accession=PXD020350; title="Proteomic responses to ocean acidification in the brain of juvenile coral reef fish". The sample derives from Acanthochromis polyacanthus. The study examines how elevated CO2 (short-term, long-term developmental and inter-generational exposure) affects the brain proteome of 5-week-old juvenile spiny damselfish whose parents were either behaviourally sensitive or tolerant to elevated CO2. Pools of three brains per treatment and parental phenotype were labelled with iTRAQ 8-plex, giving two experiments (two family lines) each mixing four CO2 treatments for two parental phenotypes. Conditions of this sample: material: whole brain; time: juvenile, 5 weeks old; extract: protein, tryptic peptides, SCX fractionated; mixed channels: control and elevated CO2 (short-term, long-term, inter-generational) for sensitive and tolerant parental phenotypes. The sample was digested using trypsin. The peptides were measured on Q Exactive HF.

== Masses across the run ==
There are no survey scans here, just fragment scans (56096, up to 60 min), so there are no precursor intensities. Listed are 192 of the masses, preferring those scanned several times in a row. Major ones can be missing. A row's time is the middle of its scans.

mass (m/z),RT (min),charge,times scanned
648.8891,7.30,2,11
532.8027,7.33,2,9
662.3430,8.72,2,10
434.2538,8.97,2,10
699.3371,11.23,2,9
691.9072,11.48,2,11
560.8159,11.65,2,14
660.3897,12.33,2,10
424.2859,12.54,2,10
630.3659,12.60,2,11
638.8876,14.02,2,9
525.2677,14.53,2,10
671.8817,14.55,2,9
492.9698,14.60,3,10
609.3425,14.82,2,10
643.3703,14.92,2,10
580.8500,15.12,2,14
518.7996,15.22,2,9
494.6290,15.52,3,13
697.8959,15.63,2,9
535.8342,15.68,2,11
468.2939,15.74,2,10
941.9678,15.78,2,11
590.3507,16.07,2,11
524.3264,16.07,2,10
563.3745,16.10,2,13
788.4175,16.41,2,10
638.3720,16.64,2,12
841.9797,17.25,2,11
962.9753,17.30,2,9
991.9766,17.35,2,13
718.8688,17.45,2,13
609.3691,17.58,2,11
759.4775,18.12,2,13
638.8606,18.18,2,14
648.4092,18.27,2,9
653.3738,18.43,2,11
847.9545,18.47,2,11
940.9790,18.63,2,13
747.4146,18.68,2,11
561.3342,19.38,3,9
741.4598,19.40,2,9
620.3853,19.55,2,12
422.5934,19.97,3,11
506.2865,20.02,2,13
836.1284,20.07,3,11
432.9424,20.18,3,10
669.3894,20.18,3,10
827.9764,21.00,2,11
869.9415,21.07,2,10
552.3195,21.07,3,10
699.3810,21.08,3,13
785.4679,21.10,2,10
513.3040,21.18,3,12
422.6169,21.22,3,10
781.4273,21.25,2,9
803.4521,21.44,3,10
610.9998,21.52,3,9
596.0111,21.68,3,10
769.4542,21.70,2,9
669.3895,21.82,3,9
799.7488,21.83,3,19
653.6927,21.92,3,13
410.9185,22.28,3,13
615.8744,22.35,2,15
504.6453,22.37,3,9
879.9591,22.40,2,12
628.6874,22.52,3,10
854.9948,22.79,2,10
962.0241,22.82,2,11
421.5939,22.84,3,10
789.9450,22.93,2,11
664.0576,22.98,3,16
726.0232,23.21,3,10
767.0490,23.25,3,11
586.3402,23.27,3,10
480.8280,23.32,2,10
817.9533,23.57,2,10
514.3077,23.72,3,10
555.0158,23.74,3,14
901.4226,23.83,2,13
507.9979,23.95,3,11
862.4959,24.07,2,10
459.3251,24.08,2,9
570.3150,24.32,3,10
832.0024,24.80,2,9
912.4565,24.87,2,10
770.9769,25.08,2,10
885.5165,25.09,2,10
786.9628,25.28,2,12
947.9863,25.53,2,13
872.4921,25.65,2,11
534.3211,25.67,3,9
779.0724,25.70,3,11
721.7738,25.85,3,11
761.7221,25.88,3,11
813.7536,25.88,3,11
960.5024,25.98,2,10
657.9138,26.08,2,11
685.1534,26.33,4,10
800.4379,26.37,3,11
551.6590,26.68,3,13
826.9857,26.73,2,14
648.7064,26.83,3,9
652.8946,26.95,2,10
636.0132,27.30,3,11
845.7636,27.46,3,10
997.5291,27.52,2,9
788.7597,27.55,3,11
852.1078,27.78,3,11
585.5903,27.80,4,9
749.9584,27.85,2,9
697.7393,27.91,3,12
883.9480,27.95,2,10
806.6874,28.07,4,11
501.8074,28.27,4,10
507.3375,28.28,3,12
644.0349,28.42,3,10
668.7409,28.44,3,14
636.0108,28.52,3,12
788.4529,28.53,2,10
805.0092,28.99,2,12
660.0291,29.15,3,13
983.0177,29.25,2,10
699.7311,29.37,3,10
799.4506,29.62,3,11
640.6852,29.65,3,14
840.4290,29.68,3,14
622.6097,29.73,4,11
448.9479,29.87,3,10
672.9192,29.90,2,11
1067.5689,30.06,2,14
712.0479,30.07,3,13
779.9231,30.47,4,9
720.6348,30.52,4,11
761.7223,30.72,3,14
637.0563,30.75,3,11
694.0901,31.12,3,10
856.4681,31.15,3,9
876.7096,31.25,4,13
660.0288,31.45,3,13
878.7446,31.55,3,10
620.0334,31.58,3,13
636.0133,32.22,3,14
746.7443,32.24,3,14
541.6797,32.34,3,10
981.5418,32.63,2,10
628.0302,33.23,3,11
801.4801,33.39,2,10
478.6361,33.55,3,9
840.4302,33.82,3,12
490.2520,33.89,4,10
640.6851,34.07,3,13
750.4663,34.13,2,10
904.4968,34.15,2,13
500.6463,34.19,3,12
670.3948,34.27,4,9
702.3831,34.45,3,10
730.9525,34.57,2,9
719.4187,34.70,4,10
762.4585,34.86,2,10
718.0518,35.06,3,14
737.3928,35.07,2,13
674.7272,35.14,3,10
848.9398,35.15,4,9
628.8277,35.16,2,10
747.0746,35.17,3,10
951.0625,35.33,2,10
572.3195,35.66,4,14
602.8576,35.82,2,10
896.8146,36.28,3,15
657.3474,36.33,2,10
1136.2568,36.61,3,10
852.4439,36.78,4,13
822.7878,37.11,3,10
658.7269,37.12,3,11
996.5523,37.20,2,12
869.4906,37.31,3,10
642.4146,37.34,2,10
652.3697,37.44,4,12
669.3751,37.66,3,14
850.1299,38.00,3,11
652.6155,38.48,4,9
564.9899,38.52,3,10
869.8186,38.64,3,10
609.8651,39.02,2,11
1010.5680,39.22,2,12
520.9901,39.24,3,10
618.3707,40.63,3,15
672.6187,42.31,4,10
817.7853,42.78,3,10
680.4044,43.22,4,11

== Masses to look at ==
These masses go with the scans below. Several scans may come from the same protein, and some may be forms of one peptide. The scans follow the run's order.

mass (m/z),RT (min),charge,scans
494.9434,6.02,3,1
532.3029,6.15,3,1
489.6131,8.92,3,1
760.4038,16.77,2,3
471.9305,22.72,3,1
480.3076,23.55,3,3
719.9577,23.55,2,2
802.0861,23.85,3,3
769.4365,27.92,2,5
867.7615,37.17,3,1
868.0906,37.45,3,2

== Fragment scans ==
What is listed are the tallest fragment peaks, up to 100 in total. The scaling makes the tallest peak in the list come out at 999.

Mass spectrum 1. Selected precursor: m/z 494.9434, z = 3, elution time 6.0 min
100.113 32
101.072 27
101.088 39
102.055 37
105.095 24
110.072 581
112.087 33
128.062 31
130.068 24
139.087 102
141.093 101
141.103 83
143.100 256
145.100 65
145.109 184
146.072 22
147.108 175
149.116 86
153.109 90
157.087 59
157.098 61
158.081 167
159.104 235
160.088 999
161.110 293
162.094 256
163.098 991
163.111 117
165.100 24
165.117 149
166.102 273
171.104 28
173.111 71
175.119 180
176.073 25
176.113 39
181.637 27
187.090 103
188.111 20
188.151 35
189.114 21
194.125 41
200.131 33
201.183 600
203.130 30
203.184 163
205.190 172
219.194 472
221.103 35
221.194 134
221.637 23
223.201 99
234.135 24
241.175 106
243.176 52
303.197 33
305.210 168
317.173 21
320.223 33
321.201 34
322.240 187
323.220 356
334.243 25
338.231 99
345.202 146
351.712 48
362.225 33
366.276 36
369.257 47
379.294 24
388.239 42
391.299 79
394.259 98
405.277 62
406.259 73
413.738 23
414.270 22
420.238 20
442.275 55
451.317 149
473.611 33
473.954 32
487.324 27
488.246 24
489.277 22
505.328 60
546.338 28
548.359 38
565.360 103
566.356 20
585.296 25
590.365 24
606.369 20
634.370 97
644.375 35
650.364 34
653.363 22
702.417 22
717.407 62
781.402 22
Possible sequences:
  [iTRAQ8plex]-TVEM[Oxidation]HNK[iTRAQ8plex] (confidence 90%)
Identified fragments: {"110.072": "immonium H", "305.210": "tag ion", "451.317": "y1", "565.360": "y2", "634.370": "b3", "406.259": "b1", "717.407": "b4-CH4SO", "505.328": "b2", "351.712": "y3++", "102.055": "immonium E", "473.611": "prec-CH4SO+++", "702.417": "y3", "781.402": "b4", "606.369": "a3"}

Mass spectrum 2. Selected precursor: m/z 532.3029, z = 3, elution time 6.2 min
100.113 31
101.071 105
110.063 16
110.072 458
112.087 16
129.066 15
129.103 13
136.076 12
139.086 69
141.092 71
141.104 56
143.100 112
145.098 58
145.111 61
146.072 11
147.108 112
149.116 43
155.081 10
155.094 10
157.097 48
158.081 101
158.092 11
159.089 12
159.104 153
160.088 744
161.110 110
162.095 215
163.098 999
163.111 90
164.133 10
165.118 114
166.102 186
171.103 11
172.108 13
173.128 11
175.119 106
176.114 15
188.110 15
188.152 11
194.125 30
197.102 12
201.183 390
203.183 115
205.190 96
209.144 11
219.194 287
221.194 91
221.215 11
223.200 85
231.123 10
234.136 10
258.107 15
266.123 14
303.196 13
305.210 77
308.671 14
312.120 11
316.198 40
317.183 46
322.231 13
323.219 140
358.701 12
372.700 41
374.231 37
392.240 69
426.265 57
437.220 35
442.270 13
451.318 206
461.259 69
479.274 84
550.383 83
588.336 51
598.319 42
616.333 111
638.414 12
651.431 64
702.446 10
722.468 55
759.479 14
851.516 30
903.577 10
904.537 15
Possible sequences:
  [iTRAQ8plex]-SSHQEATVK[iTRAQ8plex] (confidence 99%)
Identified fragments: {"110.072": "immonium H", "451.318": "y1", "616.333": "b3", "101.071": "immonium Q", "479.274": "b2", "550.383": "y2", "305.210": "tag ion", "461.259": "b2-H2O", "392.240": "b1", "651.431": "y3", "426.265": "y5++", "722.468": "y4", "588.336": "a3", "598.319": "b3-H2O", "372.700": "b4++", "437.220": "b5++", "851.516": "y5", "308.671": "b3++"}

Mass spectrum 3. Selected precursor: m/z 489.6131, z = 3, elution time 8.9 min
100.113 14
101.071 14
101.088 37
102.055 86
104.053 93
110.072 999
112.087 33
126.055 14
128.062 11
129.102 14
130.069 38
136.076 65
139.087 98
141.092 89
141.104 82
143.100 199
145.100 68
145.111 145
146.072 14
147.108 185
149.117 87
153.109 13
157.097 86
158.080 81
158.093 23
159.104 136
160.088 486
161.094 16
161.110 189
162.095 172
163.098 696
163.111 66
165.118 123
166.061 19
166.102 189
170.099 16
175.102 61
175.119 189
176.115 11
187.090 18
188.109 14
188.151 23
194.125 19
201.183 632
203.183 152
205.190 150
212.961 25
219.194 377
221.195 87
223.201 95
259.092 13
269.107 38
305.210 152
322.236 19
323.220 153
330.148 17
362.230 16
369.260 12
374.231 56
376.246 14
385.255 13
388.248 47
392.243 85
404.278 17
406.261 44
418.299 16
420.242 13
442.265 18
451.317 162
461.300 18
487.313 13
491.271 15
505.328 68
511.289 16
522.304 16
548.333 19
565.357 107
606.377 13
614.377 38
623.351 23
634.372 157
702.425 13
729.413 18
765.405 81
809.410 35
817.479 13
Compared with scan 1, the neutral mass is about 15.99 Da lighter. Recurring here: scan 1's b1, b2, b3, y1, y2 and y3. Moved by the same mass: scan 1's b4 to 765.405.
Possible sequences:
  [iTRAQ8plex]-TVEMHNK[iTRAQ8plex] (confidence 99%)
Identified fragments: {"110.072": "immonium H", "451.317": "y1", "634.372": "b3", "305.210": "tag ion", "565.357": "y2", "104.053": "immonium M", "102.055": "immonium E", "765.405": "b4", "505.328": "b2", "406.261": "b1", "548.333": "y2-NH3", "487.313": "b2-H2O", "606.377": "a3", "702.425": "y3"}

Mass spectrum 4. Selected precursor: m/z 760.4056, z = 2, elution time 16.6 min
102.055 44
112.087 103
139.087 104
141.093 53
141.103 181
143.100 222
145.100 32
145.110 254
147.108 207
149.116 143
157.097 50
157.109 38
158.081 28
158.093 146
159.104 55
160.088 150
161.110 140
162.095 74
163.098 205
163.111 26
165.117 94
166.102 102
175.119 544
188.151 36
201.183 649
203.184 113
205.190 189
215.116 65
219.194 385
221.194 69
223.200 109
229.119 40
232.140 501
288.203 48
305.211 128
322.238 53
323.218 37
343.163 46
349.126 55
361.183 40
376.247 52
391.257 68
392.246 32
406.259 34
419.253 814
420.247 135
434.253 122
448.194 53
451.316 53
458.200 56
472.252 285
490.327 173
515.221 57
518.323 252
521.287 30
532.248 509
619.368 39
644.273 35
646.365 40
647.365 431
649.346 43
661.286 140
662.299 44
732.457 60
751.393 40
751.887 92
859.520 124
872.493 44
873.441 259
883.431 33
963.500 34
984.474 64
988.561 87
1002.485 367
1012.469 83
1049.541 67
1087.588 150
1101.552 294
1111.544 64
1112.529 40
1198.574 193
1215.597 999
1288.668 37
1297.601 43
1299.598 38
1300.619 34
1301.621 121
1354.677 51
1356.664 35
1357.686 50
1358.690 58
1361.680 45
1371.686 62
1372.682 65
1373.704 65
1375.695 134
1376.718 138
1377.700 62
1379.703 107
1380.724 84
Possible sequences:
  [iTRAQ8plex]-NVEIVEGNEGR (confidence 99%)
Identified fragments: {"419.253": "b1", "175.119": "y1", "532.248": "y5", "232.140": "y2", "647.365": "b3", "1002.485": "y9", "1101.552": "y10", "873.441": "y8", "518.323": "b2", "490.327": "a2", "158.093": "y1-NH3", "661.286": "y6", "305.211": "tag ion", "859.520": "b5", "112.087": "immonium R-NH3", "751.887": "prec-NH3++", "988.561": "b6", "391.257": "a1", "215.116": "y2-NH3", "984.474": "y9-H2O", "515.221": "y5-NH3", "458.200": "y4-NH3", "102.055": "immonium E", "751.393": "prec-H2O++", "361.183": "y3", "619.368": "a3", "157.109": "y1-H2O", "1288.668": "b9"}

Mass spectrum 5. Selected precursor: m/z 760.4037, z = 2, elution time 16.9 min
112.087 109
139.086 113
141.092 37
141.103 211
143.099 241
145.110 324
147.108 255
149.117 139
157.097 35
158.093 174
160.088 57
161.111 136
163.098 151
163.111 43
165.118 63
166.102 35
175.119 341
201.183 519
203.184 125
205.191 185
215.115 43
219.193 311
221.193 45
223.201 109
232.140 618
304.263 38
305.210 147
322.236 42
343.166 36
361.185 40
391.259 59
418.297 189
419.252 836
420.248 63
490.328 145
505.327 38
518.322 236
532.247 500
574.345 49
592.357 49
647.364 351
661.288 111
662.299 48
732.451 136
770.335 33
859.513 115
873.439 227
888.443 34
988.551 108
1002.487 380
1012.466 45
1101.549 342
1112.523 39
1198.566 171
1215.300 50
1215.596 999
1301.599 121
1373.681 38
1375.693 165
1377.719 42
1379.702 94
The same precursor as scan 4 and at about the same time. Shared peaks include that scan's y1, y2, y3, y5, y6, y8, y9 and y10.
Possible sequences:
  [iTRAQ8plex]-NVEIVEGNEGR (confidence 99%)
Identified fragments: {"419.252": "b1", "232.140": "y2", "532.247": "y5", "1002.487": "y9", "647.364": "b3", "1101.549": "y10", "175.119": "y1", "518.322": "b2", "873.439": "y8", "158.093": "y1-NH3", "305.210": "tag ion", "490.328": "a2", "859.513": "b5", "661.288": "y6", "112.087": "immonium R-NH3", "988.551": "b6", "391.259": "a1", "215.115": "y2-NH3", "361.185": "y3", "343.166": "y3-H2O"}

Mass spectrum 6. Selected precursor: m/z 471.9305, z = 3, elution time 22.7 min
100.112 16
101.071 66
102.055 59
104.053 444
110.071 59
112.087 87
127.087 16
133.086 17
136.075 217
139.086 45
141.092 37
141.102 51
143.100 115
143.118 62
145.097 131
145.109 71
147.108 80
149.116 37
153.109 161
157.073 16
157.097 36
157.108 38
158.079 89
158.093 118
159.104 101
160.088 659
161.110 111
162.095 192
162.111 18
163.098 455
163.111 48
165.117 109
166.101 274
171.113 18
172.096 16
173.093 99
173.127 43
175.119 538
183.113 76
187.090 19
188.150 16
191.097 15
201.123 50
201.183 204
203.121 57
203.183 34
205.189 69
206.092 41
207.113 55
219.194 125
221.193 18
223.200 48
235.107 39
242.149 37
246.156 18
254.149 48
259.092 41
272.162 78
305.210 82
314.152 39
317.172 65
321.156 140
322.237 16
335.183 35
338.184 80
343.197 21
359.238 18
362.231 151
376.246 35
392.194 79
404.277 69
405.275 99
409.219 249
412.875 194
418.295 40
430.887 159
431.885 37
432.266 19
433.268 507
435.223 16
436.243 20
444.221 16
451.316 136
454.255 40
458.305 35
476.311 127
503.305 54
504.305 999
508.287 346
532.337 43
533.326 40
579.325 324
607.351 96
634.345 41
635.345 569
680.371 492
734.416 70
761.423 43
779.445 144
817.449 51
Possible sequences:
  [iTRAQ8plex]-GAAMVTAVAYR (confidence 99%)
Identified fragments: {"504.305": "b3", "635.345": "b4", "175.119": "y1", "433.268": "b2", "680.371": "y6", "104.053": "immonium M", "508.287": "y4", "579.325": "y5", "409.219": "y3", "136.075": "immonium Y", "362.231": "b1", "779.445": "y7", "321.156": "y2-NH3", "145.097": "int. TA-CO", "476.311": "a3", "158.093": "y1-NH3", "405.275": "a2", "173.093": "int. TA", "607.351": "a4", "112.087": "immonium R-NH3", "305.210": "tag ion", "338.184": "y2", "392.194": "y3-NH3", "272.162": "int. VTA", "183.113": "int. VT-H2O", "734.416": "b5", "143.118": "int. AV-CO", "207.113": "int. AY-CO", "817.449": "b6-H2O", "201.123": "int. VT", "254.149": "int. VTA-H2O", "761.423": "y7-H2O", "173.127": "int. VT-CO", "235.107": "int. AY", "157.108": "y1-H2O", "242.149": "int. AVA", "343.197": "int. TAVA", "171.113": "int. AV"}

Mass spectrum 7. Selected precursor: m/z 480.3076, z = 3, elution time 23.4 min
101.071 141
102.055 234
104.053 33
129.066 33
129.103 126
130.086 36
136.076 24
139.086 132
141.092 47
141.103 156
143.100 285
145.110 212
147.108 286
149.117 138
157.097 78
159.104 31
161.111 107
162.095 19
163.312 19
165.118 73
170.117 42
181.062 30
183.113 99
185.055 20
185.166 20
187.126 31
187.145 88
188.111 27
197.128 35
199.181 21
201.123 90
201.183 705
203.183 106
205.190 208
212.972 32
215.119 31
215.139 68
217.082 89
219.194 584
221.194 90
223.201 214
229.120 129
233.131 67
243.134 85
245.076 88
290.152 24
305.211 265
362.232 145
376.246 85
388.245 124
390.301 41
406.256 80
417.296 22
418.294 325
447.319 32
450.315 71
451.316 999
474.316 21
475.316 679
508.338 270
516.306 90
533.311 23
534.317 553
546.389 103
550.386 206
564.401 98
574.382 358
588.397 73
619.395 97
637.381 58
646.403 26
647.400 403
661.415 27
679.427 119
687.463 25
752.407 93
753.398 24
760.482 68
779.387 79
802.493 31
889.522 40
Possible sequences:
  [iTRAQ8plex]-TQLLEVK[iTRAQ8plex] (confidence 98%)
Identified fragments: {"451.316": "y1", "534.317": "b2", "647.400": "b3", "305.211": "tag ion", "102.055": "immonium E", "550.386": "y2", "101.071": "immonium Q", "388.245": "y4-NH3++", "679.427": "y3", "516.306": "b2-H2O", "406.256": "b1", "760.482": "b4", "889.522": "b5", "661.415": "y3-H2O"}

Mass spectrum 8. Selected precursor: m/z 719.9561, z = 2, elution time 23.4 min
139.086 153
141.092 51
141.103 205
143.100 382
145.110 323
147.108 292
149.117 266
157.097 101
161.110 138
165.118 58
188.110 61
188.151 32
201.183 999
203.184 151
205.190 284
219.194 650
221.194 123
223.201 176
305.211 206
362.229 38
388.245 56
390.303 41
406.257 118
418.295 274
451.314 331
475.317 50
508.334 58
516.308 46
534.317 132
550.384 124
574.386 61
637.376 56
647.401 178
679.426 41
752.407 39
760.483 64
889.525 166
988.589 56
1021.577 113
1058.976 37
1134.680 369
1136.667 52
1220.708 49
Same neutral mass as scan 7, at another charge and at about the same time. The peaks in common include that scan's b1, b2, b3, b4, b5, y1, y2 and y3.
Possible sequences:
  [iTRAQ8plex]-TQLLEVK[iTRAQ8plex] (confidence 98%)
Identified fragments: {"451.314": "y1", "305.211": "tag ion", "647.401": "b3", "889.525": "b5", "534.317": "b2", "550.384": "y2", "406.257": "b1", "760.483": "b4", "388.245": "y4-NH3++", "988.589": "b6", "516.308": "b2-H2O", "679.426": "y3"}

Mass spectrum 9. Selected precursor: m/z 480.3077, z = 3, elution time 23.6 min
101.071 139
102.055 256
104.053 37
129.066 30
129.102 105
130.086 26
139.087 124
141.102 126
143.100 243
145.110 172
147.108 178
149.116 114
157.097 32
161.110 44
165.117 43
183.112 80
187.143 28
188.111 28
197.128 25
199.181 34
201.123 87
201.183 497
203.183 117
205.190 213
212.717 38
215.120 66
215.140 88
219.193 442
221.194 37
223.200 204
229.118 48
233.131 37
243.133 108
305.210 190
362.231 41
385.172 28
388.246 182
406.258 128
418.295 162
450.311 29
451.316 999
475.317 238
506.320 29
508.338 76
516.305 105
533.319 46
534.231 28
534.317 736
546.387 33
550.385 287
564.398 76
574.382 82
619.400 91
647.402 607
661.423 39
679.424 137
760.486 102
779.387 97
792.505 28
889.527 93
The same precursor as scan 7 and at about the same time. The peaks in common include that scan's b1, b2, b3, b4, b5, y1, y2 and y3.
Possible sequences:
  [iTRAQ8plex]-TQLLEVK[iTRAQ8plex] (confidence 98%)
Identified fragments: {"451.316": "y1", "534.317": "b2", "647.402": "b3", "550.385": "y2", "102.055": "immonium E", "305.210": "tag ion", "388.246": "y4-NH3++", "101.071": "immonium Q", "679.424": "y3", "406.258": "b1", "243.133": "int. LE", "516.305": "b2-H2O", "760.486": "b4", "889.527": "b5", "619.400": "a3", "215.140": "int. LE-CO", "201.123": "int. EV-CO", "229.118": "int. EV", "661.423": "y3-H2O", "506.320": "a2", "792.505": "y4"}

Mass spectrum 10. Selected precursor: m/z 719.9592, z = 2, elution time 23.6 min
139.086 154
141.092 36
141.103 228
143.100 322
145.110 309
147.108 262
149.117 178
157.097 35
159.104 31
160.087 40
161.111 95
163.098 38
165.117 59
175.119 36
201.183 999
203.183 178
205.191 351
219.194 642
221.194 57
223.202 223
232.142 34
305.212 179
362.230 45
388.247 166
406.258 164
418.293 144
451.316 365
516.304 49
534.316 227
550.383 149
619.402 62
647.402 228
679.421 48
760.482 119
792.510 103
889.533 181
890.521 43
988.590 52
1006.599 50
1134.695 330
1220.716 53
The same neutral mass as scan 9, in a different charge state and at about the same time. The peaks in common include that scan's b2, b3, b4, b5, y1, y2, y3 and y4.
Possible sequences:
  [iTRAQ8plex]-TQLLEVK[iTRAQ8plex] (confidence 98%)
Identified fragments: {"451.316": "y1", "647.402": "b3", "534.316": "b2", "889.533": "b5", "305.212": "tag ion", "388.247": "y4-NH3++", "406.258": "b1", "550.383": "y2", "760.482": "b4", "792.510": "y4", "619.402": "a3", "988.590": "b6", "516.304": "b2-H2O", "679.421": "y3"}

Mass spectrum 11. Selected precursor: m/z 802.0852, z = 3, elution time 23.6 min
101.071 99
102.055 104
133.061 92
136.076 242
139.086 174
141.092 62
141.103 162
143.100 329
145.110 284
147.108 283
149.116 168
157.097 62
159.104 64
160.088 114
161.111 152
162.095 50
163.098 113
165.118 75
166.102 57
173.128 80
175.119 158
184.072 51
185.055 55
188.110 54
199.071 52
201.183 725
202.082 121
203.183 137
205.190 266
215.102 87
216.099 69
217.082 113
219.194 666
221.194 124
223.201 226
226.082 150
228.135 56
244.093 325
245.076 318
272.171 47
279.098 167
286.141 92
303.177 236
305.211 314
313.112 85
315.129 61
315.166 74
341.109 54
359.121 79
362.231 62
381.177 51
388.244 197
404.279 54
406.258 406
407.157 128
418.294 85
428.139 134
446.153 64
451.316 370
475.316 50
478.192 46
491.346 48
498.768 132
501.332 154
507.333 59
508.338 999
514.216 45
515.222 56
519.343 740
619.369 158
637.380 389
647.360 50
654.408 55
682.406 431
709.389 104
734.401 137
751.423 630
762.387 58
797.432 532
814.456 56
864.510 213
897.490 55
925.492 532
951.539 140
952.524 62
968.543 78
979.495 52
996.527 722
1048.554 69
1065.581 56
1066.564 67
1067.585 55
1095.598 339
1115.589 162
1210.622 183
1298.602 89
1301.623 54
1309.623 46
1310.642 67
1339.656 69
Possible sequences:
  [iTRAQ8plex]-TIYDQAVDENSLNEGK[iTRAQ8plex] (confidence 99%)
Identified fragments: {"508.338": "y2", "519.343": "b2", "996.527": "b6", "751.423": "y4", "925.492": "b5", "797.432": "b4", "682.406": "b3", "406.258": "b1", "637.380": "y3", "451.316": "y1", "1095.598": "b7", "244.093": "int. DQ", "245.076": "int. DE", "305.211": "tag ion", "136.076": "immonium Y", "864.510": "y5", "1210.622": "b8", "279.098": "int. YD", "619.369": "y3-H2O", "501.332": "b2-H2O", "951.539": "y6", "734.401": "y4-NH3", "407.157": "int. YDQ", "202.082": "int. NS", "217.082": "int. DE-CO", "102.055": "immonium E", "101.071": "immonium Q", "286.141": "int. AVD", "215.102": "int. VD", "359.121": "int. DEN", "315.166": "int. NSL", "1048.554": "y7-NH3", "1339.656": "b9", "216.099": "int. DQ-CO", "446.153": "int. DENS", "315.129": "int. DQA", "228.135": "int. LN", "1065.581": "y7", "654.408": "a3", "897.490": "a5", "341.109": "int. DEN-H2O", "979.495": "b6-NH3", "184.072": "int. NS-H2O", "491.346": "a2", "478.192": "int. YDQA"}

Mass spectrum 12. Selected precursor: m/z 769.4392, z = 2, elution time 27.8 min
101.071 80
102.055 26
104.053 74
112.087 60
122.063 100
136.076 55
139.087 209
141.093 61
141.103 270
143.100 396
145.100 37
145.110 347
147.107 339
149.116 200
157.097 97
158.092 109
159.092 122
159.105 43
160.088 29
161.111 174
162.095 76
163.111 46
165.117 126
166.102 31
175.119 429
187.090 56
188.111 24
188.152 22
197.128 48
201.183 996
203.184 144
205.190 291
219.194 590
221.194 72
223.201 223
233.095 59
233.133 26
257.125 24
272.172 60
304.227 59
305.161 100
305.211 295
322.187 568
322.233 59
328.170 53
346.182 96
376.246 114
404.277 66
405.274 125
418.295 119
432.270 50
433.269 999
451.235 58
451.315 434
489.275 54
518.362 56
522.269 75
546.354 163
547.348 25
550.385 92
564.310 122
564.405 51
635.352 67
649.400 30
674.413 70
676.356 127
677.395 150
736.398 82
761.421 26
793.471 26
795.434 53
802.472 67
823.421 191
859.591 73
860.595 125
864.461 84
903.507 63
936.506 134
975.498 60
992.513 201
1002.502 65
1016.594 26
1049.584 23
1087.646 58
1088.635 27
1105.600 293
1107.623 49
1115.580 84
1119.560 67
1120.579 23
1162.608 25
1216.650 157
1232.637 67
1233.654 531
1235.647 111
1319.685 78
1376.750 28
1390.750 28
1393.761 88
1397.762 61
Possible sequences:
  [iTRAQ8plex]-QIQQTLAEFR (confidence 90%)
Identified fragments: {"433.269": "b1", "322.187": "y2", "175.119": "y1", "305.211": "tag ion", "1105.600": "y9", "992.513": "y8", "546.354": "b2", "405.274": "a1", "158.092": "y1-NH3", "305.161": "y2-NH3", "864.461": "y7", "736.398": "y6", "101.071": "immonium Q", "522.269": "y4", "674.413": "b3", "635.352": "y5", "802.472": "b4", "903.507": "b5", "975.498": "y8-NH3", "112.087": "immonium R-NH3", "451.235": "y3", "1087.646": "b7", "518.362": "a2", "102.055": "immonium E", "1016.594": "b6"}

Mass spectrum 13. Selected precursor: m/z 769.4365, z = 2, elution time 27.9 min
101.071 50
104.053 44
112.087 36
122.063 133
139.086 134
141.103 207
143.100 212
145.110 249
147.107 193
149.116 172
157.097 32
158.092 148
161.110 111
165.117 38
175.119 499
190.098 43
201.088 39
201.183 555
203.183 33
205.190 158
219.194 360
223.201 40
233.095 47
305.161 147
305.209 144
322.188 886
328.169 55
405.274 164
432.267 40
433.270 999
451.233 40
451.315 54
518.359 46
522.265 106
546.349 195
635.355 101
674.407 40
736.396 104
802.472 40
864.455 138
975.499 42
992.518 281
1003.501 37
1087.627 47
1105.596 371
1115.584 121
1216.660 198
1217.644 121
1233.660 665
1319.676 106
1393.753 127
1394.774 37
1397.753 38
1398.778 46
Same precursor as scan 12 and at about the same time. Recurring here: that scan's y2, y3, y4, y5, y6, y7, y8 and y9.
Possible sequences:
  [iTRAQ8plex]-QIQQTLAEFR (confidence 99%)
Identified fragments: {"433.270": "b1", "322.188": "y2", "175.119": "y1", "1105.596": "y9", "992.518": "y8", "546.349": "b2", "405.274": "a1", "158.092": "y1-NH3", "305.161": "y2-NH3", "305.209": "tag ion", "864.455": "y7", "522.265": "y4", "736.396": "y6", "635.355": "y5", "101.071": "immonium Q", "1087.627": "b7", "518.359": "a2", "975.499": "y8-NH3", "674.407": "b3", "451.233": "y3", "802.472": "b4", "201.088": "int. AE", "112.087": "immonium R-NH3"}

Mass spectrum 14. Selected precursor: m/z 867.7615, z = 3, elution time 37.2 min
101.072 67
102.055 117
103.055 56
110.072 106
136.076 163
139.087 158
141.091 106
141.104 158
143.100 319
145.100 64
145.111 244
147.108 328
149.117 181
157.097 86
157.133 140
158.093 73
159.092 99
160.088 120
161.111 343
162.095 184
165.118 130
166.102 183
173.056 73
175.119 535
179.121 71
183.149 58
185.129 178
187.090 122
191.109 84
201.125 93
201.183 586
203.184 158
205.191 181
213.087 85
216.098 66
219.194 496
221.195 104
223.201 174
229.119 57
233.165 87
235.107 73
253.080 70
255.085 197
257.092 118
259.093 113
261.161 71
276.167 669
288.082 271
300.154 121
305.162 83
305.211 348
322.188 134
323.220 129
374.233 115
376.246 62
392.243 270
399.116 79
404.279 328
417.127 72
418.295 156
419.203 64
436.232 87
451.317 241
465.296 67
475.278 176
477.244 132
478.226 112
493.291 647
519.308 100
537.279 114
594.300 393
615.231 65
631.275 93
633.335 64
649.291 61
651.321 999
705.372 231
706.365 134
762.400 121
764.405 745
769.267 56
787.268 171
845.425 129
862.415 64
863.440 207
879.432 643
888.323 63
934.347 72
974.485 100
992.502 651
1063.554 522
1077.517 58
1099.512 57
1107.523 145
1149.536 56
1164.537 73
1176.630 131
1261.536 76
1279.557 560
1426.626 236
Possible sequences:
  [iTRAQ8plex]-STPDGTENGDFLALDLGGTNFR (confidence 99%)
Identified fragments: {"651.321": "y6", "764.405": "y7", "493.291": "b2", "879.432": "y8", "175.119": "y1", "1063.554": "y10", "594.300": "y5", "305.211": "tag ion", "392.243": "b1", "705.372": "b4", "863.440": "b6", "475.278": "b2-H2O", "322.188": "y2", "1176.630": "y11", "845.425": "b6-H2O", "762.400": "b5", "300.154": "int. ALD", "102.055": "immonium E", "537.279": "y4", "436.232": "y3", "305.162": "y2-NH3", "158.093": "y1-NH3", "465.296": "a2", "216.098": "int. GGT", "419.203": "y3-NH3"}

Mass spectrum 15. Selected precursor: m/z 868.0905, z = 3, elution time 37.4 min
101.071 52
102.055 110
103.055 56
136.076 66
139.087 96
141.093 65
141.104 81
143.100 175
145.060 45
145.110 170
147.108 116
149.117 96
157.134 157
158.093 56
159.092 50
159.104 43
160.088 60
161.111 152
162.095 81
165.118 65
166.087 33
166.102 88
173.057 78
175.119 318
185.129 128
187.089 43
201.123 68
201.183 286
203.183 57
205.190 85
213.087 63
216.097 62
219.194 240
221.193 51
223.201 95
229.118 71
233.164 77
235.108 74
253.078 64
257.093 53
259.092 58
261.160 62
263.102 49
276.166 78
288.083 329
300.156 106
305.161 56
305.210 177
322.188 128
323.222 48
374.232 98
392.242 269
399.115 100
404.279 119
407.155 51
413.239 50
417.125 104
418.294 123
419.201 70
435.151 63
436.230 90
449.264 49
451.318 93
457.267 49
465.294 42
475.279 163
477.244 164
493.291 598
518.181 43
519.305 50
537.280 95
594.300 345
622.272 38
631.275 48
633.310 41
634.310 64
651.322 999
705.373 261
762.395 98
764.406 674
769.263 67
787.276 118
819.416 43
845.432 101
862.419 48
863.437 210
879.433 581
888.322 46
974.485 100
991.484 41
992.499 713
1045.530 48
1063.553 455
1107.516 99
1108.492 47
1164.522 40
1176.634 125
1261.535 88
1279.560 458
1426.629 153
Compared with scan 14, this peptide measures about 0.99 Da heavier. Shared peaks include scan 14's y3, y4, y5, y6, y7, y8, y10 and y11.
Possible sequences:
  [iTRAQ8plex]-STPDGTEN[Deamidated]GDFLALDLGGTNFR (confidence 98%)
Identified fragments: {"651.322": "y6", "764.406": "y7", "493.291": "b2", "879.433": "y8", "1279.560": "b10", "1063.553": "y10", "594.300": "y5", "288.083": "int. N[Deamidated]GD", "175.119": "y1", "392.242": "b1", "705.373": "b4", "863.437": "b6", "305.210": "tag ion", "475.279": "b2-H2O", "157.134": "int. LA-CO", "1426.629": "b11", "185.129": "int. LA", "322.188": "y2", "1176.634": "y11", "102.055": "immonium E", "300.156": "int. ALD", "417.125": "int. EN[Deamidated]GD", "845.432": "b6-H2O", "1107.516": "b8", "762.395": "b5", "537.280": "y4", "436.230": "y3", "173.057": "int. DG", "233.164": "int. FL-CO", "235.108": "int. DF-CO", "229.118": "int. LD", "419.201": "y3-NH3", "201.123": "int. LD-CO", "213.087": "int. PD", "435.151": "int. N[Deamidated]GDF", "261.160": "int. FL", "216.097": "int. TN", "305.161": "y2-NH3", "158.093": "y1-NH3", "413.239": "int. LALD", "263.102": "int. DF", "862.419": "prec-NH3+++", "145.060": "int. DG-CO", "465.294": "a2", "633.310": "y6-H2O"}

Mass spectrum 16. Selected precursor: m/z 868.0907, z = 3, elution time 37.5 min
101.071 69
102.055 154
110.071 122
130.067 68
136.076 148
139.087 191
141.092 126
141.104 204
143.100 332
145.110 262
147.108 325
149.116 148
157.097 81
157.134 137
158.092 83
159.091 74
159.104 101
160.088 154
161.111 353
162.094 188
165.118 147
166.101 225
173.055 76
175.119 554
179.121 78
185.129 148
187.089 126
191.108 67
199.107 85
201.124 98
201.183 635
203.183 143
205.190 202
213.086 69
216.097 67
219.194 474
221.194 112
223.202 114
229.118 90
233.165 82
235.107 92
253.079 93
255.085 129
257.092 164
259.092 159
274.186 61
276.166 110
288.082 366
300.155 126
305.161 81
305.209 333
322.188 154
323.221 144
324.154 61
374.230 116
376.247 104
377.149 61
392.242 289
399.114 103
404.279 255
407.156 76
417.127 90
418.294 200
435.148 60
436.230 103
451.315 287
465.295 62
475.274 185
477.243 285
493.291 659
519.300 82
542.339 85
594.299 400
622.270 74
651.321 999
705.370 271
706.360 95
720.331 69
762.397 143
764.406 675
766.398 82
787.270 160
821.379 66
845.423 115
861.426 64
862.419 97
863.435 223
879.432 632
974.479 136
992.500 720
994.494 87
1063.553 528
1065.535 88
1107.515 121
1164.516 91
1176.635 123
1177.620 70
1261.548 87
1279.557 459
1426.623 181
The same precursor as scan 15 and at about the same time. Shared peaks include that scan's y2, y3, y5, y6, y7, y8, y10 and y11.
Possible sequences:
  [iTRAQ8plex]-STPDGTEN[Deamidated]GDFLALDLGGTNFR (confidence 99%)
Identified fragments: {"651.321": "y6", "764.406": "y7", "493.291": "b2", "879.432": "y8", "175.119": "y1", "1063.553": "y10", "1279.557": "b10", "594.299": "y5", "288.082": "int. N[Deamidated]GD", "392.242": "b1", "705.370": "b4", "863.435": "b6", "1426.623": "b11", "102.055": "immonium E", "322.188": "y2", "185.129": "int. LA", "762.397": "b5", "157.134": "int. LA-CO", "974.479": "b7-H2O", "300.155": "int. ALD", "1176.635": "y11", "1107.515": "b8", "845.423": "b6-H2O", "436.230": "y3", "201.124": "int. LD-CO", "862.419": "prec-NH3+++", "417.127": "int. EN[Deamidated]GD", "229.118": "int. LD", "1261.548": "b10-H2O", "199.107": "int. TP", "158.092": "y1-NH3", "305.161": "y2-NH3", "173.055": "int. DG", "213.086": "int. PD", "216.097": "int. TN", "861.426": "y8-H2O", "465.295": "a2", "435.148": "int. N[Deamidated]GDF"}

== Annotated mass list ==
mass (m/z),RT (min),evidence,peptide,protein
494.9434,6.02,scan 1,[iTRAQ8plex]-TVEM[Oxidation]HNK[iTRAQ8plex],hexokinase (A0A3Q1FQF1)
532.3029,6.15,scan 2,[iTRAQ8plex]-SSHQEATVK[iTRAQ8plex],hexokinase (A0A3Q1FQF1)
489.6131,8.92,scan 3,[iTRAQ8plex]-TVEMHNK[iTRAQ8plex],hexokinase (A0A3Q1FQF1)
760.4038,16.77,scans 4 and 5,[iTRAQ8plex]-NVEIVEGNEGR,hexokinase (A0A3Q1FQF1)
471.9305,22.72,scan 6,[iTRAQ8plex]-GAAMVTAVAYR,hexokinase (A0A3Q1FQF1)
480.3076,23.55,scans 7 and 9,[iTRAQ8plex]-TQLLEVK[iTRAQ8plex],hexokinase (A0A3Q1FQF1)
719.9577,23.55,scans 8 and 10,[iTRAQ8plex]-TQLLEVK[iTRAQ8plex],hexokinase (A0A3Q1FQF1)
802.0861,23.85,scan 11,[iTRAQ8plex]-TIYDQAVDENSLNEGK[iTRAQ8plex],hexokinase (A0A3Q1FQF1)
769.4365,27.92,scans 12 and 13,[iTRAQ8plex]-QIQQTLAEFR,hexokinase (A0A3Q1FQF1)
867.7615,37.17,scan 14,[iTRAQ8plex]-STPDGTENGDFLALDLGGTNFR,hexokinase (A0A3Q1FQF1)
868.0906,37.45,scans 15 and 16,[iTRAQ8plex]-STPDGTEN[Deamidated]GDFLALDLGGTNFR,hexokinase (A0A3Q1FQF1)

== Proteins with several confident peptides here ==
- Scans 1, 2, 3, 4, 5, 6, 7, 8, 9, 10, 11, 12, 13, 14, 15 and 16: 8 peptides of hexokinase (A0A3Q1FQF1). These scans cover residues 452-462, 469-478, 482-488, 502-510, 518-539, 552-558, 692-702 and 723-738 of its 919 residues.